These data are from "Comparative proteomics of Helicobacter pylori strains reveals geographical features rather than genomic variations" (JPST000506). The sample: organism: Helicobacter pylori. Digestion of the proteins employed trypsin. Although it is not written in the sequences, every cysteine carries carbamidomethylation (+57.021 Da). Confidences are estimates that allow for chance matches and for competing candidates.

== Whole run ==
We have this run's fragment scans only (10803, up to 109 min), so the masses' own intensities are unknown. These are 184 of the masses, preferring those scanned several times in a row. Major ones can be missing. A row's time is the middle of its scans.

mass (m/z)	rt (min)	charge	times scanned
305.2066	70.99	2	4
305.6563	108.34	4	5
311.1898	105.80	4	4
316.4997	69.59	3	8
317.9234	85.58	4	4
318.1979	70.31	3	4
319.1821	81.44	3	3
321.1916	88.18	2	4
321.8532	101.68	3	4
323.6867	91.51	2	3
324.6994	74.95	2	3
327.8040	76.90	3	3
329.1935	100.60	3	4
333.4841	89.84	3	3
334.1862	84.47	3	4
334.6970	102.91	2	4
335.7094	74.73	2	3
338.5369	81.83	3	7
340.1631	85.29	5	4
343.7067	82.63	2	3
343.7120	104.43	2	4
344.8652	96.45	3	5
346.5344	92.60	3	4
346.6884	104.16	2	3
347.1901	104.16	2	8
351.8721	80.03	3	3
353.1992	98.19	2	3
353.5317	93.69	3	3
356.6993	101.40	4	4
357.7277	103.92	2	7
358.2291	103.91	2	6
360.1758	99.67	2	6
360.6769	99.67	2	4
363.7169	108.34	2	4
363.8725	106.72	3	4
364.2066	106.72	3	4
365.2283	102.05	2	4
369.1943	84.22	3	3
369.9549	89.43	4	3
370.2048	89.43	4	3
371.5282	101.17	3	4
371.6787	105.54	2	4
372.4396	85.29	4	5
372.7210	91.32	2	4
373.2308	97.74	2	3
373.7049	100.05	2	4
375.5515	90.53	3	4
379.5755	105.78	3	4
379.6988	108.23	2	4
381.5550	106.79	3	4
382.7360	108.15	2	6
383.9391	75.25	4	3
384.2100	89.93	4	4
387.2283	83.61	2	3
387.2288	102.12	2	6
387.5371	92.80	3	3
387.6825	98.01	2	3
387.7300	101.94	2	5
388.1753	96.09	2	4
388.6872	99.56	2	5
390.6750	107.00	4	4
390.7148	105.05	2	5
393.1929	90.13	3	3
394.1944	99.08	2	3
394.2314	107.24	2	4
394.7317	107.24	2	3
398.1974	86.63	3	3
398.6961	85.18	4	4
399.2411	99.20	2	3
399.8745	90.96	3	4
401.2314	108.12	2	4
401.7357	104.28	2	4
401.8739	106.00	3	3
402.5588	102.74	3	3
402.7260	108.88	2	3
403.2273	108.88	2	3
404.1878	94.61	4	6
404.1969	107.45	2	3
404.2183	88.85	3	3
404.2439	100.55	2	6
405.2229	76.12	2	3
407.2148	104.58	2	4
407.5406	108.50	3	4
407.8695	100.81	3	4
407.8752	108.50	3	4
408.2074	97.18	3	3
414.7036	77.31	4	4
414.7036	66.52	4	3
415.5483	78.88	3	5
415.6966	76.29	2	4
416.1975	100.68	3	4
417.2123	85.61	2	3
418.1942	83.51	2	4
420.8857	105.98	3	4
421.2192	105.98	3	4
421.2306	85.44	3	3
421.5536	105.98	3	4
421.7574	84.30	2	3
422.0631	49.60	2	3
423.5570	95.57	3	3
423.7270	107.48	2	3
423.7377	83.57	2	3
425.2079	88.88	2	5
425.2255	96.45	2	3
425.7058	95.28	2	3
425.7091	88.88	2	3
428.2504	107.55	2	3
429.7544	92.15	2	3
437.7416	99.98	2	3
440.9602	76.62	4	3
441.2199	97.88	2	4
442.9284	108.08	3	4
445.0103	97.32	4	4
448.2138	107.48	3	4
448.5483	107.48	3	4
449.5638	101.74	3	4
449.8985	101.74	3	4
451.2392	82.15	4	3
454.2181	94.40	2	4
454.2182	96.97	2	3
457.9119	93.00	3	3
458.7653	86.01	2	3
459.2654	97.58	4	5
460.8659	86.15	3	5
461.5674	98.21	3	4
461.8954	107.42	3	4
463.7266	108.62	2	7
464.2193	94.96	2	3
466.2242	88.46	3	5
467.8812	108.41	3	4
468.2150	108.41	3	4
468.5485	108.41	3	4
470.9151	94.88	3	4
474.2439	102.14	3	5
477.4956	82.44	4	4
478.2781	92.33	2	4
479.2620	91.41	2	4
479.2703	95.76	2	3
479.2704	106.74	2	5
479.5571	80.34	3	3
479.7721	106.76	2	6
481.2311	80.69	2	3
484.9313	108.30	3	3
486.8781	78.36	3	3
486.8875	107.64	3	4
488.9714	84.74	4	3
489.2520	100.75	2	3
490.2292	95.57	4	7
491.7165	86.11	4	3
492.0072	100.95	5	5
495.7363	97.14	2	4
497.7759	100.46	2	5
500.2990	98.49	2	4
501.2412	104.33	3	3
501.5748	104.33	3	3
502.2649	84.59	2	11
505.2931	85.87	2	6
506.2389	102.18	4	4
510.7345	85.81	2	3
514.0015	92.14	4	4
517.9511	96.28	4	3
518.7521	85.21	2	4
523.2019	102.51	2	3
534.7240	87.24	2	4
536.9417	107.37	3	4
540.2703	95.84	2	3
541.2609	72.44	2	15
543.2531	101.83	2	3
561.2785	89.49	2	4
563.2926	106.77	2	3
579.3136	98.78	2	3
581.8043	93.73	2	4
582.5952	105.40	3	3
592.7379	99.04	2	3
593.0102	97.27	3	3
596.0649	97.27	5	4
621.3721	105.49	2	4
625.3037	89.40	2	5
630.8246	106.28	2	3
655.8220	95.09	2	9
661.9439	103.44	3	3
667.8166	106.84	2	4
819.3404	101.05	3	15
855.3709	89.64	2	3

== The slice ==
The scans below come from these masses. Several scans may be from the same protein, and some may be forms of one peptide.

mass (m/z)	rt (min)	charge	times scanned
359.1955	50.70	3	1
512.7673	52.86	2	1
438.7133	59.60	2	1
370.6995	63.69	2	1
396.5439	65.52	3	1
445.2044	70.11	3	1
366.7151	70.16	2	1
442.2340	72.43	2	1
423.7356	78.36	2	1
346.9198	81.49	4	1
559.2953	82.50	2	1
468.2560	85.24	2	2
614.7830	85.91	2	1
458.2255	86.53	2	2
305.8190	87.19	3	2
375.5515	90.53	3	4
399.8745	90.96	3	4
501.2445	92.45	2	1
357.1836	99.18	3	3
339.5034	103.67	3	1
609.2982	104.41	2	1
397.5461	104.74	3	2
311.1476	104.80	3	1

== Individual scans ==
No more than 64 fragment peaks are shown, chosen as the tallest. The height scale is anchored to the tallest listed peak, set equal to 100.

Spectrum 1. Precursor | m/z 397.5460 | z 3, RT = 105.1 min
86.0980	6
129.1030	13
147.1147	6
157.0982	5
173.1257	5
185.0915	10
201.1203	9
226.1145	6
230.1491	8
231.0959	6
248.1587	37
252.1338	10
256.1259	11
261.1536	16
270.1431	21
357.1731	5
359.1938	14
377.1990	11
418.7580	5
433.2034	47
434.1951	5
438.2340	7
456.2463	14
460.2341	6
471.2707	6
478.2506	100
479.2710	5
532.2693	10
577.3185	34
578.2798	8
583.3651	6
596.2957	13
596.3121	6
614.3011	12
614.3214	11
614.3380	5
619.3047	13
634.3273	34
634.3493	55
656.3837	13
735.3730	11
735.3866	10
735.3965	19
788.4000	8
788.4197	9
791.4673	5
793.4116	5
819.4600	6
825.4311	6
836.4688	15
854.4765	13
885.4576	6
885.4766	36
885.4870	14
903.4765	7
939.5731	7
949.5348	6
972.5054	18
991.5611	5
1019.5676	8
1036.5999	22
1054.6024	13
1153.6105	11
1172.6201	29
Peak assignments: 147.11 y1, 248.16 y2, 377.20 y3, 478.25 y4, 577.32 y5, 634.35 y6, 735.39 y7, 903.48 y9, 201.12 b2, 456.25 b5, 614.32 b7, 129.10 y1-H2O, 230.15 y2-H2O, 359.19 y3-H2O, 460.23 y4-H2O, 788.42 y8-H2O, 885.48 y9-H2O, 972.51 y10-H2O, 270.14 b3-H2O, 438.23 b5-H2O, 596.30 b7-H2O, 173.13 a2, 157.10 int(GV), 185.09 int(SP), 231.10 int(TE)
Candidates:
- VTSPATGVTETK - 0.99
Source protein: Cag25 (cag25, Q6VRG8)

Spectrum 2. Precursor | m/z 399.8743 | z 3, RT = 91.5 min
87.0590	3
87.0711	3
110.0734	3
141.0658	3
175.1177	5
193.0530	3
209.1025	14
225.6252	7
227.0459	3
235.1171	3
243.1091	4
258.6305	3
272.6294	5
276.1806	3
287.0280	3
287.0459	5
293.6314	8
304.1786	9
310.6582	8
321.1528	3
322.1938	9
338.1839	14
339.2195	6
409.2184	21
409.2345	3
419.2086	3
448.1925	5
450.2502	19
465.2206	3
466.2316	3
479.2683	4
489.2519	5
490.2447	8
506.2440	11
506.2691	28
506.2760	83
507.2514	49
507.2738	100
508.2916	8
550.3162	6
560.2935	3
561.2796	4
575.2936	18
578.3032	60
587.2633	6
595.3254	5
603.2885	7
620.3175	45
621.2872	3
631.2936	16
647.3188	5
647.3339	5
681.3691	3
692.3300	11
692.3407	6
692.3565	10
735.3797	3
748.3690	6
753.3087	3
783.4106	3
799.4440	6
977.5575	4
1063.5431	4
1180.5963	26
Peak assignments: 175.12 y1, 338.18 y2, 409.22 y3, 506.27 y4, 620.32 y5, 310.66 y5 2+, 748.37 y7, 209.10 b2, 322.19 b3, 450.25 b4, 225.63 b4 2+, 507.27 b5, 578.30 b6, 692.34 b7, 321.15 y2-NH3, 603.29 y5-NH3, 304.18 b3-H2O, 489.25 b5-H2O, 490.24 b5-NH3, 560.29 b6-H2O, 561.28 b6-NH3, 479.27 a5, 243.11 int(GAN), 110.07 imm H
Candidates:
- HAIQGANPAYR - 0.99
Source protein: Putative L-lactate dehydrogenase subunit YkgG (BCM300_00142, A0A238GTJ9)

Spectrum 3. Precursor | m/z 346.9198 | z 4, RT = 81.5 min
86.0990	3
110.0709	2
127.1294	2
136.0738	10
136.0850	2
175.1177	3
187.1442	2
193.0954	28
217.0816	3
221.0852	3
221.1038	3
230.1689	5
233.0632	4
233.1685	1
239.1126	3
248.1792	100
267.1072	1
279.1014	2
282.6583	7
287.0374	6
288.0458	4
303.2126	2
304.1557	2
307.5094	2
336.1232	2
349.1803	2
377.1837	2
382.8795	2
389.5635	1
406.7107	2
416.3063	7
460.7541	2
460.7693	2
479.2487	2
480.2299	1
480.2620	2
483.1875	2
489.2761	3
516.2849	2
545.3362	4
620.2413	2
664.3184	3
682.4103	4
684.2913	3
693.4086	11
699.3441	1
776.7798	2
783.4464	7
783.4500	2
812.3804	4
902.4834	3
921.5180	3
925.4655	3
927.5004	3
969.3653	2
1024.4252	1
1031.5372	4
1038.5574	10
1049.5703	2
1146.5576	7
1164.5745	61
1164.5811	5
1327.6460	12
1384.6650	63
Peak assignments: 175.12 y1, 303.21 y2, 416.31 y3, 545.34 y4, 682.41 y5, 783.45 y6, 460.75 y7 2+, 307.51 y7 3+, 1164.57 y9, 1327.65 y10, 664.32 y10 2+, 336.12 b3, 969.37 b8, 902.48 y7-H2O, 1031.54 y8-H2O, 1146.56 y9-H2O, 193.10 a2, 1384.67 prec, 86.10 imm L/I, 110.07 imm H, 136.07 imm Y
Candidates:
- GYDEHTHELKR - 0.99
Source protein: L-glutamate gamma-semialdehyde dehydrogenase (F7218_02085, A0A7K1NZN3)

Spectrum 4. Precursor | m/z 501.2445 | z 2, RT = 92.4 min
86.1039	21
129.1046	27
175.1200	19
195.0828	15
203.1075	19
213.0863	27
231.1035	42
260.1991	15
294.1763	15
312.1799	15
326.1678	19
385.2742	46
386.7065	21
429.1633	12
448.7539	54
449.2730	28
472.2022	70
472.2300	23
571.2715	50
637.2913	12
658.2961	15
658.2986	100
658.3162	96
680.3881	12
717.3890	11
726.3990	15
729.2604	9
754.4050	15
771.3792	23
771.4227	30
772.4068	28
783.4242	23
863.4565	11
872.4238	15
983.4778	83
Peak assignments: 175.12 y1, 312.18 y2, 472.20 y3, 571.27 y4, 658.32 y5, 771.38 y6, 872.42 y7, 213.09 b2-H2O, 326.17 b3-H2O
Candidates:
- ETLSVCHR - 0.99
Source protein: LPS export ABC transporter ATP-binding protein (lptB, A0A086RTQ6)

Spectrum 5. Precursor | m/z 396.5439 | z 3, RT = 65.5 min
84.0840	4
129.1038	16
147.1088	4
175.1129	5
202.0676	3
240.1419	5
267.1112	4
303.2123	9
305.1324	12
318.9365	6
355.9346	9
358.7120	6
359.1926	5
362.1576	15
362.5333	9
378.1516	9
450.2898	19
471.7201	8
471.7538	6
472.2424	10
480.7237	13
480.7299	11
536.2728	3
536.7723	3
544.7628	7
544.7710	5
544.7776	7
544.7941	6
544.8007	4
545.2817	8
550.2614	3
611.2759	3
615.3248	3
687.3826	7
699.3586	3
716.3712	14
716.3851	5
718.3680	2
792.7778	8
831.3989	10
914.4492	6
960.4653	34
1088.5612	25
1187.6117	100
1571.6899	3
Peak assignments: 303.21 y2, 450.29 y3, 716.39 y5, 831.40 y6, 960.47 y7, 480.73 y7 2+, 1088.56 y8, 544.78 y8 2+, 472.24 b4, 699.36 y5-NH3, 471.72 y7-H2O 2+, 536.27 y8-NH3 2+, 1187.61 prec, 536.77 y8-NH3 2+ isotope, 545.28 y8 2+ isotope
Candidates:
- VKEDEHFKR - 0.99
Source protein: Chaperone protein DnaJ (dnaJ, A0AAE7PJU8)

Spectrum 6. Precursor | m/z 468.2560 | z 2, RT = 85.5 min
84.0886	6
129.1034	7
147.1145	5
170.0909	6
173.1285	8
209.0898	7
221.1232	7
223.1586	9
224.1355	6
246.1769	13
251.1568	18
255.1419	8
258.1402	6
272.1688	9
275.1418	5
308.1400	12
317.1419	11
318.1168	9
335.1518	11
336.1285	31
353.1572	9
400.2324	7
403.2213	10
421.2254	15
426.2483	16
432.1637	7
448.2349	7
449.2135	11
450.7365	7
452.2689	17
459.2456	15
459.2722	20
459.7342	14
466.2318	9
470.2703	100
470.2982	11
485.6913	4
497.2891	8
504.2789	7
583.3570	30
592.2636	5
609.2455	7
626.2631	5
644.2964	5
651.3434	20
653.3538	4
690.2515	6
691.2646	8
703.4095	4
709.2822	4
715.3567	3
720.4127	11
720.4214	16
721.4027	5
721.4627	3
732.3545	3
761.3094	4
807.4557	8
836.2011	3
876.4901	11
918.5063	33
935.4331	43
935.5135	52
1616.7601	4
Peak assignments: 272.17 y2, 470.27 y4, 583.36 y5, 720.41 y6, 807.46 y7, 353.16 b3, 466.23 b4, 255.14 y2-NH3, 452.27 y4-H2O, 335.15 b3-H2O, 336.13 b3-NH3, 448.23 b4-H2O, 449.21 b4-NH3, 459.25 prec-H2O 2+, 459.73 prec-NH3 2+
Candidates:
- QSHLPTPR - 0.99
Source protein: Plasminogen-binding protein PgbA (pgbA, Q9ZLW8)

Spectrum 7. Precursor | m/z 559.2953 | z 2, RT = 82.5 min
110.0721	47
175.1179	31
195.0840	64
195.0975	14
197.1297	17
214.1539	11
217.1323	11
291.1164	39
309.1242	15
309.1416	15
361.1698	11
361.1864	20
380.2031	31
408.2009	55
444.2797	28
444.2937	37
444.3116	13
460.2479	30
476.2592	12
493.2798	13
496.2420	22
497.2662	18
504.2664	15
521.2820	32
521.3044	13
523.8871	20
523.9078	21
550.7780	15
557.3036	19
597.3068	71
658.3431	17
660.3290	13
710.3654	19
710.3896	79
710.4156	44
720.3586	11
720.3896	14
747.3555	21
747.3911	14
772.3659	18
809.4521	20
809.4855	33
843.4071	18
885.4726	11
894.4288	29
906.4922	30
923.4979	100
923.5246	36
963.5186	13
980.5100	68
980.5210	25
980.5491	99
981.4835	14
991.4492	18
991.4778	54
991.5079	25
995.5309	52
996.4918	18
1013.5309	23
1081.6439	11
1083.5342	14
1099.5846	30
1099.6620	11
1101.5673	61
Peak assignments: 175.12 y1, 361.19 y3, 460.25 y4, 597.31 y5, 710.39 y6, 809.45 y7, 923.50 y8, 980.52 y9, 195.08 b2, 309.12 b3, 408.20 b4, 521.28 b5, 658.34 b6, 906.49 y8-NH3, 291.12 b3-H2O, 380.20 a4, 550.78 prec-NH3 2+, 110.07 imm H
Candidates:
- HGNVIHVGER - 0.99
Source protein: Biotin carboxylase (EGW01_02270, A0A3N5DD14)

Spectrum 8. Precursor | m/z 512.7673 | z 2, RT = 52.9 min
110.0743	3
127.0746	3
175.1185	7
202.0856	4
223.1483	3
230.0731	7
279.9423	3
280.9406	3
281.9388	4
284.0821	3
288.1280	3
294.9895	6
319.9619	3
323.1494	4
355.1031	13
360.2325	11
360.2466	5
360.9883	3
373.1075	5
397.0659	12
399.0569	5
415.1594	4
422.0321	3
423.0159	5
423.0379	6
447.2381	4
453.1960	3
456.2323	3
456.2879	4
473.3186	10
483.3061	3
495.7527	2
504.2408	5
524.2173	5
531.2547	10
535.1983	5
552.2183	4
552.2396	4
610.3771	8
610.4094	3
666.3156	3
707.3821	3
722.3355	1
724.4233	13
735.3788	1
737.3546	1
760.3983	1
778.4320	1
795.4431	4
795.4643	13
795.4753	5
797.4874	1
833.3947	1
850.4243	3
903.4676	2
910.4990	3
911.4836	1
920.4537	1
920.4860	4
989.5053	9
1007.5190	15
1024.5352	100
Peak assignments: 175.12 y1, 360.23 y3, 473.32 y4, 610.38 y5, 724.42 y6, 795.46 y7, 910.50 y8, 230.07 b2, 415.16 b4, 552.22 b5, 722.34 b7, 850.42 b8, 456.29 y4-NH3, 707.38 y6-NH3, 778.43 y7-NH3, 447.24 y8-NH3 2+, 284.08 b3-NH3, 535.20 b5-NH3, 833.39 b8-NH3, 202.09 a2, 1024.54 prec, 323.15 int(ANH)
Candidates:
- NDANHIGKR - 0.99
Source protein: Small ribosomal subunit protein bS1 (rpsA, P56008)

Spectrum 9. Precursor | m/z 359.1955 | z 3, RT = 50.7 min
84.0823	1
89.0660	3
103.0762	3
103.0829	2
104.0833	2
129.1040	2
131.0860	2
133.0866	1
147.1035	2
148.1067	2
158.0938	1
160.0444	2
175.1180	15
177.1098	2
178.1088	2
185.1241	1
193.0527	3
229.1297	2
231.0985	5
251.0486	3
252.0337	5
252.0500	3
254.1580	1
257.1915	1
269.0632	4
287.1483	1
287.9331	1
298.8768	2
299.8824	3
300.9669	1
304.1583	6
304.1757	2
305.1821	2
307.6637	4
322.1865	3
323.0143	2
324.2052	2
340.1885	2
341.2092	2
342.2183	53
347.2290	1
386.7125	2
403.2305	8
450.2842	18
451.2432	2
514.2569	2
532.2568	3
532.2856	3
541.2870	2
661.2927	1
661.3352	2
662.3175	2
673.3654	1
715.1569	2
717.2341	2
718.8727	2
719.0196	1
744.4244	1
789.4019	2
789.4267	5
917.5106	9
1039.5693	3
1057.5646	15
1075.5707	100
Peak assignments: 175.12 y1, 304.16 y2, 403.23 y3, 789.40 y6, 917.51 y7, 340.19 y8 3+, 386.71 b7 2+, 451.24 b8 2+, 158.09 y1-NH3, 514.26 y4-H2O, 1075.57 prec
Candidates:
- GTKKEEVER - 0.50

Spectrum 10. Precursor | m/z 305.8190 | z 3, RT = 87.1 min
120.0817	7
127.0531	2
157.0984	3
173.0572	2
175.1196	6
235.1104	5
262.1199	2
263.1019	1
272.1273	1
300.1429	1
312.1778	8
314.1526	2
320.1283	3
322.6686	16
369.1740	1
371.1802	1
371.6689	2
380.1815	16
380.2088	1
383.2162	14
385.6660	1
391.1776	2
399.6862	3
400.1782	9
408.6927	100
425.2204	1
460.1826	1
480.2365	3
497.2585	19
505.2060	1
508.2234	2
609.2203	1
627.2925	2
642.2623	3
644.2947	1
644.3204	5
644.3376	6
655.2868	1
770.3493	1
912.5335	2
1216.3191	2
Peak assignments: 175.12 y1, 312.18 y2, 383.22 y3, 497.26 y4, 644.32 y5, 322.67 y5 2+, 380.18 y6 2+, 408.69 y7 2+, 157.10 b2, 272.13 b3, 480.24 y4-NH3, 627.29 y5-NH3, 314.15 y5-NH3 2+, 371.18 y6-H2O 2+, 371.67 y6-NH3 2+, 399.69 y7-H2O 2+, 400.18 y7-NH3 2+, 300.14 prec-NH3 3+, 173.06 int(GD), 235.11 int(DF-CO), 262.12 int(FN), 263.10 int(DF), 120.08 imm F
Candidates:
- VGDFNAHR - 0.99
Source protein: Large ribosomal subunit protein bL17 (rplQ, P56042)

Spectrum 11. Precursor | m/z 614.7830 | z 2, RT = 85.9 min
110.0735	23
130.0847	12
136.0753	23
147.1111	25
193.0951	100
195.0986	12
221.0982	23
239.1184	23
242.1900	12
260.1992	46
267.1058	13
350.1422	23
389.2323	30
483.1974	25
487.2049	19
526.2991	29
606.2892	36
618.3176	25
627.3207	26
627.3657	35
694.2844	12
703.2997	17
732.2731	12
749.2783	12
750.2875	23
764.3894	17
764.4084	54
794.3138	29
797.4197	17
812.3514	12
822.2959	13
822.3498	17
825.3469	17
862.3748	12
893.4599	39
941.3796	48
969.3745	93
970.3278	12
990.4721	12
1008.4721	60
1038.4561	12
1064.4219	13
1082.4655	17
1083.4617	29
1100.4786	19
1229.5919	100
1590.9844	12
Against scan 3, the neutral mass is about 156.10 Da lighter. Recurring here: scan 3's b8. Shifted by that mass: that scan's y2 to 147.11 (y1 here), y4 to 389.23 (y3 here), y5 to 526.30 (y4 here), y9 to 1008.47 (y8 here).
Peak assignments: 147.11 y1, 260.20 y2, 389.23 y3, 526.30 y4, 764.41 y6, 893.46 y7, 1008.47 y8, 969.37 b8, 1082.47 b9, 130.08 y1-NH3, 990.47 y8-H2O, 193.10 a2, 941.38 a8, 110.07 imm H, 136.08 imm Y
Candidates:
- GYDEHTHELK - 0.99
Source protein: L-glutamate gamma-semialdehyde dehydrogenase (F7218_02085, A0A7K1NZN3)

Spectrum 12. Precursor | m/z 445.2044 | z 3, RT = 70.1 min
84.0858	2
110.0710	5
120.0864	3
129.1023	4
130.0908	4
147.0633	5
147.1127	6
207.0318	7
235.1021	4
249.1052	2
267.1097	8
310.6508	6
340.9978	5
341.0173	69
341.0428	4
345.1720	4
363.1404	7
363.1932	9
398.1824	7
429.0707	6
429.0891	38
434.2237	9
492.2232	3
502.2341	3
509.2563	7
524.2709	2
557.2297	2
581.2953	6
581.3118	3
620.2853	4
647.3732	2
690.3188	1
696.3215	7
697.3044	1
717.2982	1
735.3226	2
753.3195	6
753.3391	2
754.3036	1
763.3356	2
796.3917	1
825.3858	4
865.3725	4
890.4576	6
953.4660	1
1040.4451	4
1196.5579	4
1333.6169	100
Peak assignments: 147.11 y1, 363.19 y3, 434.22 y4, 581.30 y5, 696.32 y6, 953.47 y8, 1196.56 y10, 267.11 b2, 509.26 b4, 753.32 b6, 129.10 y1-H2O, 345.17 y3-H2O, 363.14 b3-H2O, 492.22 b4-NH3, 620.29 b5-H2O, 1040.45 b9-H2O, 110.07 imm H
Candidates:
- HENKEDFASEK - 0.99
Source protein: 3'-5' exonuclease (HGK51_03360, A0ABD7CCB3)

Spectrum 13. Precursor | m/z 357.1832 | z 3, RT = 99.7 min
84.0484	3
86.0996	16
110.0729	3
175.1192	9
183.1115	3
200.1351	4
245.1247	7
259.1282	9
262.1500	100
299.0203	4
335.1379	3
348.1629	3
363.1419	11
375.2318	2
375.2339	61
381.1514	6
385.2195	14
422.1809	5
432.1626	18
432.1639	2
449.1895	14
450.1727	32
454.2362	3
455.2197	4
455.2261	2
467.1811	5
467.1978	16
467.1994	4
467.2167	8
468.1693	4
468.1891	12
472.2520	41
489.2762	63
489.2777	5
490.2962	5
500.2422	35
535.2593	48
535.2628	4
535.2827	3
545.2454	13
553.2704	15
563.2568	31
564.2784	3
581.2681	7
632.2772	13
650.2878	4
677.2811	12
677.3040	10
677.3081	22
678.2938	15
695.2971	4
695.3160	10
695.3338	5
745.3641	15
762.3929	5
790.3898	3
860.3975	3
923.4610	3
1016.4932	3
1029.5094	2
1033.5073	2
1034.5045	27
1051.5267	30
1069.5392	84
Peak assignments: 175.12 y1, 262.15 y2, 375.23 y3, 489.28 y4, 381.15 b3, 468.19 b4, 581.27 b5, 695.32 b6, 348.16 b6 2+, 245.12 y2-NH3, 472.25 y4-NH3, 923.46 y8-NH3, 363.14 b3-H2O, 450.17 b4-H2O, 563.26 b5-H2O, 677.30 b6-H2O, 678.29 b6-NH3, 790.39 b7-H2O, 553.27 a5, 1069.54 prec, 110.07 imm H
Candidates:
- ENHSINISR - 0.99
Source protein: Small ribosomal subunit protein bS1 (rpsA, P56008)

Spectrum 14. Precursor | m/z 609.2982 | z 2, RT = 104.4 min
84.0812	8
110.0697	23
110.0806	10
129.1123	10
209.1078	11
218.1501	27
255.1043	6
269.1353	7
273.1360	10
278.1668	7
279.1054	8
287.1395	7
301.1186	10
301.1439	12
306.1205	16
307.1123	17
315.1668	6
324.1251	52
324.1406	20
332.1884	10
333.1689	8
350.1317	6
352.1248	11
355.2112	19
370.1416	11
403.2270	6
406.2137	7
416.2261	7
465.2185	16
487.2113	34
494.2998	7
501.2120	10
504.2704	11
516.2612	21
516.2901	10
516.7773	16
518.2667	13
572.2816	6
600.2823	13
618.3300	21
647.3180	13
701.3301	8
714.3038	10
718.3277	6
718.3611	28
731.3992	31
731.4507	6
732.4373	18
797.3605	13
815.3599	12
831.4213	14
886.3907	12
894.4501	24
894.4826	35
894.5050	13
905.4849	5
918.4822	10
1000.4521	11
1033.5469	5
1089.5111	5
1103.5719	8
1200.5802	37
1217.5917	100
Peak assignments: 218.15 y2, 332.19 y3, 403.23 y4, 504.27 y5, 618.33 y6, 731.40 y7, 894.48 y8, 516.26 y9 2+, 324.13 b3, 600.28 b5, 714.30 b6, 815.36 b7, 886.39 b8, 1000.45 b9, 315.17 y3-NH3, 301.14 y6-NH3 2+, 306.12 b3-H2O, 797.36 b7-H2O, 572.28 a5, 84.08 imm K-NH3, 110.07 imm H
Candidates:
- DAHYLNTANAK - 0.99
Source protein: Biotin carboxylase (EGW01_02270, A0A3N5DD14)

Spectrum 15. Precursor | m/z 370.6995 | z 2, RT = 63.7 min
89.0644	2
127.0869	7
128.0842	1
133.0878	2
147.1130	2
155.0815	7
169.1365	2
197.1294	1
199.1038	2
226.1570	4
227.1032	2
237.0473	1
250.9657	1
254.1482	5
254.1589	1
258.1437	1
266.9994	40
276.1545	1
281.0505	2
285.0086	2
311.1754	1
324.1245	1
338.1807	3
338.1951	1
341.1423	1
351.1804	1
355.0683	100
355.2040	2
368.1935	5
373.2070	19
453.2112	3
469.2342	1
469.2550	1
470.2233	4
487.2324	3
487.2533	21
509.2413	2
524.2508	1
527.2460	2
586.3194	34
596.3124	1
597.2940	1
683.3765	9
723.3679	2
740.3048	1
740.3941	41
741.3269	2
Peak assignments: 147.11 y1, 276.15 y2, 373.21 y3, 487.25 y4, 586.32 y5, 683.38 y6, 155.08 b2, 254.15 b3, 368.19 b4, 258.14 y2-H2O, 355.20 y3-H2O, 469.23 y4-H2O, 470.22 y4-NH3, 127.09 a2, 226.16 a3, 740.39 prec
Candidates:
- GPVNPEK - 0.99
Source protein: Small ribosomal subunit protein bS1 (rpsA, P56008)

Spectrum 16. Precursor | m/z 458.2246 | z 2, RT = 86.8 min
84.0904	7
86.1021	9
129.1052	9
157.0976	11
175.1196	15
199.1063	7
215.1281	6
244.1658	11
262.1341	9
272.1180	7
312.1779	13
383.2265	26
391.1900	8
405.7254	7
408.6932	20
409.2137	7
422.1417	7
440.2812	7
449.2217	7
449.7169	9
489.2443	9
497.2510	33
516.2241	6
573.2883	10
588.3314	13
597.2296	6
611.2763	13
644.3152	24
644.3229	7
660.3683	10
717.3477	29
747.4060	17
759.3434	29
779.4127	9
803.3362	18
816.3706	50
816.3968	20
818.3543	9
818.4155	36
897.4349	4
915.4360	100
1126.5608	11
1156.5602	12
Same neutral mass as scan 10, at another charge and at about the same time. The peaks in common include that scan's b2, y1, y2, y4, y5 and y7 2+.
Peak assignments: 175.12 y1, 312.18 y2, 497.25 y4, 644.32 y5, 759.34 y6, 816.37 y7, 408.69 y7 2+, 157.10 b2, 449.22 prec-H2O 2+, 449.72 prec-NH3 2+, 915.44 prec
Candidates:
- VGDFNAHR - 0.99
Source protein: Large ribosomal subunit protein bL17 (rplQ, P56042)

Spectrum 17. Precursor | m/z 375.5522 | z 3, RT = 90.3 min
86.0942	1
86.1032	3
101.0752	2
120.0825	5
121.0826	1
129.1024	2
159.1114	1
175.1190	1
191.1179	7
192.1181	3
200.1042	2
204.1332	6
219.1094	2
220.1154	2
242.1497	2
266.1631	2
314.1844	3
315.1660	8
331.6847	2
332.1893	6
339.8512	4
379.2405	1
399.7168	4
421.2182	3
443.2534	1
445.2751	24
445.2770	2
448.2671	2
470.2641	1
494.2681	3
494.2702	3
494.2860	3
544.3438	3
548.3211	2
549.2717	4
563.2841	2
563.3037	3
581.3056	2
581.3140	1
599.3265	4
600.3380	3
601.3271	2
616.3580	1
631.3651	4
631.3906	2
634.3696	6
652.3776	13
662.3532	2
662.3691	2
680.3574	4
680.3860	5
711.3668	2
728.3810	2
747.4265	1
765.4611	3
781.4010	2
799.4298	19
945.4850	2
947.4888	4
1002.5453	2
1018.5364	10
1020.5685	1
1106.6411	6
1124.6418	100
Peak assignments: 204.13 y2, 332.19 y3, 445.28 y4, 544.34 y5, 631.37 y6, 494.29 y9 2+, 266.16 b2, 379.24 b3, 494.27 b4, 581.31 b5, 680.39 b6, 129.10 y1-H2O, 315.17 y3-NH3, 728.38 y7-H2O, 563.28 b5-H2O, 662.37 b6-H2O, 331.68 b6-H2O 2+, 652.38 a6, 1124.64 prec, 86.09 imm L/I
Candidates:
- HKIDSVIQGK - 0.99
Source protein: a variant or close relative of Small ribosomal subunit protein bS1 (rpsA, P56008)

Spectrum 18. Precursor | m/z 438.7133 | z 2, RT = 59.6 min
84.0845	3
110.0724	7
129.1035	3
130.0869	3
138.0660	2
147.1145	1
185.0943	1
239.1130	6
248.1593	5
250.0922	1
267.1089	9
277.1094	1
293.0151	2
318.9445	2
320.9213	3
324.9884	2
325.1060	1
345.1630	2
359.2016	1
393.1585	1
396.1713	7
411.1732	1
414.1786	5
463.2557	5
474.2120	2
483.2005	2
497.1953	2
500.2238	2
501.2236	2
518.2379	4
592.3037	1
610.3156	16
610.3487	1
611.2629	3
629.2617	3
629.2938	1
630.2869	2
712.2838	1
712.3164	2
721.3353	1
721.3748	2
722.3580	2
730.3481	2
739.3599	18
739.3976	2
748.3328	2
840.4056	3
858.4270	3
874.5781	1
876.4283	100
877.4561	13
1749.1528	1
Peak assignments: 147.11 y1, 248.16 y2, 463.26 y4, 610.32 y5, 739.36 y6, 267.11 b2, 414.18 b3, 629.26 b5, 129.10 y1-H2O, 130.09 y1-NH3, 592.30 y5-H2O, 396.17 b3-H2O, 483.20 b4-H2O, 611.26 b5-H2O, 712.32 b6-H2O, 239.11 a2, 110.07 imm H
Candidates:
- HEFSQTK - 0.99
Source protein: a variant or close relative of L-glutamate gamma-semialdehyde dehydrogenase (F7218_02085, A0A7K1NZN3)

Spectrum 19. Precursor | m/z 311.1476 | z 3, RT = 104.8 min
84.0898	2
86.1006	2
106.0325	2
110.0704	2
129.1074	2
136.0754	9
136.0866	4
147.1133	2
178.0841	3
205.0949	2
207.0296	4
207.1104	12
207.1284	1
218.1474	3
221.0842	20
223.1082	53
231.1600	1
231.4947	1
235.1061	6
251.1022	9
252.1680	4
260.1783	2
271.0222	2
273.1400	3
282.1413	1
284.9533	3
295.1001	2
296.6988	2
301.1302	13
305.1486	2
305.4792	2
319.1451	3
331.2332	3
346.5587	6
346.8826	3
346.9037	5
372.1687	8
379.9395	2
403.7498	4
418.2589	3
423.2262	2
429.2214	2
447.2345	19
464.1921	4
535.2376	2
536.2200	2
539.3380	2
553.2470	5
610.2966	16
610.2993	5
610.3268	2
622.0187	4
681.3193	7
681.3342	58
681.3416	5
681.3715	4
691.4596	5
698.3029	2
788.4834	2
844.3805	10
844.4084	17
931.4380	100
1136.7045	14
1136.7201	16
Peak assignments: 147.11 y1, 447.23 y3, 610.30 y4, 681.33 y5, 844.41 y6, 251.10 b2, 429.22 y3-H2O, 223.11 a2, 305.15 prec-H2O 3+, 372.17 int(AYH), 464.19 int(YHY), 110.07 imm H, 136.08 imm Y
Candidates:
- SYAYHYK - 0.95
Source protein: L-glutamate gamma-semialdehyde dehydrogenase (F7218_02085, A0A7K1NZN3)

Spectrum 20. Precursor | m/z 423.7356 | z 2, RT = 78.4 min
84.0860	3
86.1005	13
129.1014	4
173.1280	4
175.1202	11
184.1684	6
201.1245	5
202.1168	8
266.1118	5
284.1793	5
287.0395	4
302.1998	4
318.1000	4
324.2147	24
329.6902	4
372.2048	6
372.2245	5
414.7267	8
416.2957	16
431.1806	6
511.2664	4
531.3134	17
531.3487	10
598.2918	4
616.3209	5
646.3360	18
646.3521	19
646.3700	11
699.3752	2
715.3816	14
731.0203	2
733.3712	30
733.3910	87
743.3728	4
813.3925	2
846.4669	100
Peak assignments: 175.12 y1, 416.30 y3, 646.35 y5, 733.39 y6, 201.12 b2, 431.18 b4, 715.38 y6-H2O, 173.13 a2
Candidates:
- ISDDIKR - 0.90
Source protein: Cag25 (cag25, Q6VRG8)

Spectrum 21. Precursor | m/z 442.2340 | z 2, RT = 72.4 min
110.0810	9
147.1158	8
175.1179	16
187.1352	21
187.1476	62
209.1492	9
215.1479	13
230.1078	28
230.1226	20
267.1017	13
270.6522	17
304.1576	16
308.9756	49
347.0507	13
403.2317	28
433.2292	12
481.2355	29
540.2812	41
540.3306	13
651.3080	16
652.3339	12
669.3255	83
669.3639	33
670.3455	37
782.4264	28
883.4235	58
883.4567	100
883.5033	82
Peak assignments: 175.12 y1, 304.16 y2, 403.23 y3, 540.28 y4, 270.65 y4 2+, 669.33 y5, 782.43 y6, 481.24 b4, 651.31 y5-H2O, 187.15 a2, 433.23 prec-H2O 2+, 883.46 prec
Candidates:
- TLEHVER - 0.99
Source protein: Carboxynorspermidine/carboxyspermidine decarboxylase (BB432_00975, A0AAX0RL30)

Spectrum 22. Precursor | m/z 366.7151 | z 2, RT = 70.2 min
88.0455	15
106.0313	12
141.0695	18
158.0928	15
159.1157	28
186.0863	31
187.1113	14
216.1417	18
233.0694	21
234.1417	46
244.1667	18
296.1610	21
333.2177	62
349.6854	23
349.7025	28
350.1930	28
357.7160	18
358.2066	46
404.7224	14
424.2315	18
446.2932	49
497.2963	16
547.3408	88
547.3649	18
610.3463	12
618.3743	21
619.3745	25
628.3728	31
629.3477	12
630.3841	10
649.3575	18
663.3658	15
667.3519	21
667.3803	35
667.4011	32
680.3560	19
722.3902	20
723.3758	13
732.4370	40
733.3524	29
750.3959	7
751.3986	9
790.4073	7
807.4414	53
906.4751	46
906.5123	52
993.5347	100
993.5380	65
Peak assignments: 234.14 y2, 333.22 y3, 446.29 y4, 547.34 y5, 618.37 y6, 186.09 b2, 158.09 a2, 357.72 prec-H2O 2+, 358.21 prec-NH3 2+
Candidates:
- NATIVSK - 0.98
Source protein: L-glutamate gamma-semialdehyde dehydrogenase (F7218_02085, A0A7K1NZN3)

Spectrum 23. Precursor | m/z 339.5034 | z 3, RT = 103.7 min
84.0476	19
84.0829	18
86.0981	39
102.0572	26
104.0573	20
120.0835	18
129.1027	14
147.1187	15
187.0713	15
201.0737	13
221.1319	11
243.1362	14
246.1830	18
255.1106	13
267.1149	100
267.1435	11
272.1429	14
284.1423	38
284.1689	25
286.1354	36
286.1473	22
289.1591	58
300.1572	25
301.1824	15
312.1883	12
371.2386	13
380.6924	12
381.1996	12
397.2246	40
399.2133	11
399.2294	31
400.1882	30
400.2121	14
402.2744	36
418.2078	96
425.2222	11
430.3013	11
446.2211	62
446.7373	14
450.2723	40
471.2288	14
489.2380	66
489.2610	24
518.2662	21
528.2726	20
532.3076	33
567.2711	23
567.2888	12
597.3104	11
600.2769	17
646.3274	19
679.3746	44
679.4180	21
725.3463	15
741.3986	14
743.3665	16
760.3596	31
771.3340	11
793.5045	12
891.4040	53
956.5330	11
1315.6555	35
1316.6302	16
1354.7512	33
Peak assignments: 289.16 y2, 418.21 y3, 489.24 y4, 286.14 b3, 399.23 b4, 528.27 b5, 400.19 y3-H2O, 471.23 y4-H2O, 600.28 y5-H2O, 129.10 a2, 300.16 int(GEL), 86.10 imm L/I
Candidates:
- VGELEAENR - 0.95
Source protein: Uncharacterized protein (F7218_07040, A0A1Q2PQR5)

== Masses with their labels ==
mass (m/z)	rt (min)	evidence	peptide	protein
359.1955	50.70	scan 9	GTKKEEVER (only a guess)	-
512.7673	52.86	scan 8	NDANHIGKR	rpsA
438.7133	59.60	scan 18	HEFSQTK	a variant or close relative of L-glutamate gamma-semialdehyde dehydrogenase (A0A7K1NZN3)
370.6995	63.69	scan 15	GPVNPEK	rpsA
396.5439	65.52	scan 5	VKEDEHFKR	dnaJ
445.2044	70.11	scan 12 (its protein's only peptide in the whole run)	HENKEDFASEK	3'-5' exonuclease (A0ABD7CCB3) (rests on one peptide)
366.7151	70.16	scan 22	NATIVSK	L-glutamate gamma-semialdehyde dehydrogenase (A0A7K1NZN3)
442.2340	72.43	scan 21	TLEHVER	Carboxynorspermidine/carboxyspermidine decarboxylase (A0AAX0RL30)
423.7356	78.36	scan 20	ISDDIKR	cag25
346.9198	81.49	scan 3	GYDEHTHELKR	L-glutamate gamma-semialdehyde dehydrogenase (A0A7K1NZN3)
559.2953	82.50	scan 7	HGNVIHVGER	Biotin carboxylase (A0A3N5DD14)
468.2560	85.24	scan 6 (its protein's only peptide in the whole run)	QSHLPTPR	pgbA (rests on one peptide)
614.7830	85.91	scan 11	GYDEHTHELK	L-glutamate gamma-semialdehyde dehydrogenase (A0A7K1NZN3)
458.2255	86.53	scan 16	VGDFNAHR	rplQ
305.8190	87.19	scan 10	VGDFNAHR	rplQ
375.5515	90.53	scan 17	HKIDSVIQGK	a variant or close relative of rpsA
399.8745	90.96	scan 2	HAIQGANPAYR	Putative L-lactate dehydrogenase subunit YkgG (A0A238GTJ9)
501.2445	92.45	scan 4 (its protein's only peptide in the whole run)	ETLSVCHR	lptB (rests on one peptide)
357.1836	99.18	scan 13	ENHSINISR	rpsA
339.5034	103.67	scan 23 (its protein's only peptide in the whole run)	VGELEAENR	Uncharacterized protein (A0A1Q2PQR5) (rests on one peptide)
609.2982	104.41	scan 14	DAHYLNTANAK	Biotin carboxylase (A0A3N5DD14)
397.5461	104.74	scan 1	VTSPATGVTETK	cag25
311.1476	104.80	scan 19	SYAYHYK	L-glutamate gamma-semialdehyde dehydrogenase (A0A7K1NZN3)

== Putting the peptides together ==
- Scans 1 and 20: 2 peptides of Cag25 (cag25, Q6VRG8). These scans cover residues 52-63 and 92-98 of its 138 residues.
- Scans 3, 11, 18, 19 and 22: 5 peptides of L-glutamate gamma-semialdehyde dehydrogenase (F7218_02085, A0A7K1NZN3) or of its close relatives.
- Scans 7 and 14: 2 peptides of Biotin carboxylase (EGW01_02270, A0A3N5DD14). These scans cover residues 52-62 and 232-241 of its 458 residues.
- Scans 8, 13, 15 and 17: 4 peptides of Small ribosomal subunit protein bS1 (rpsA, P56008) or of its close relatives.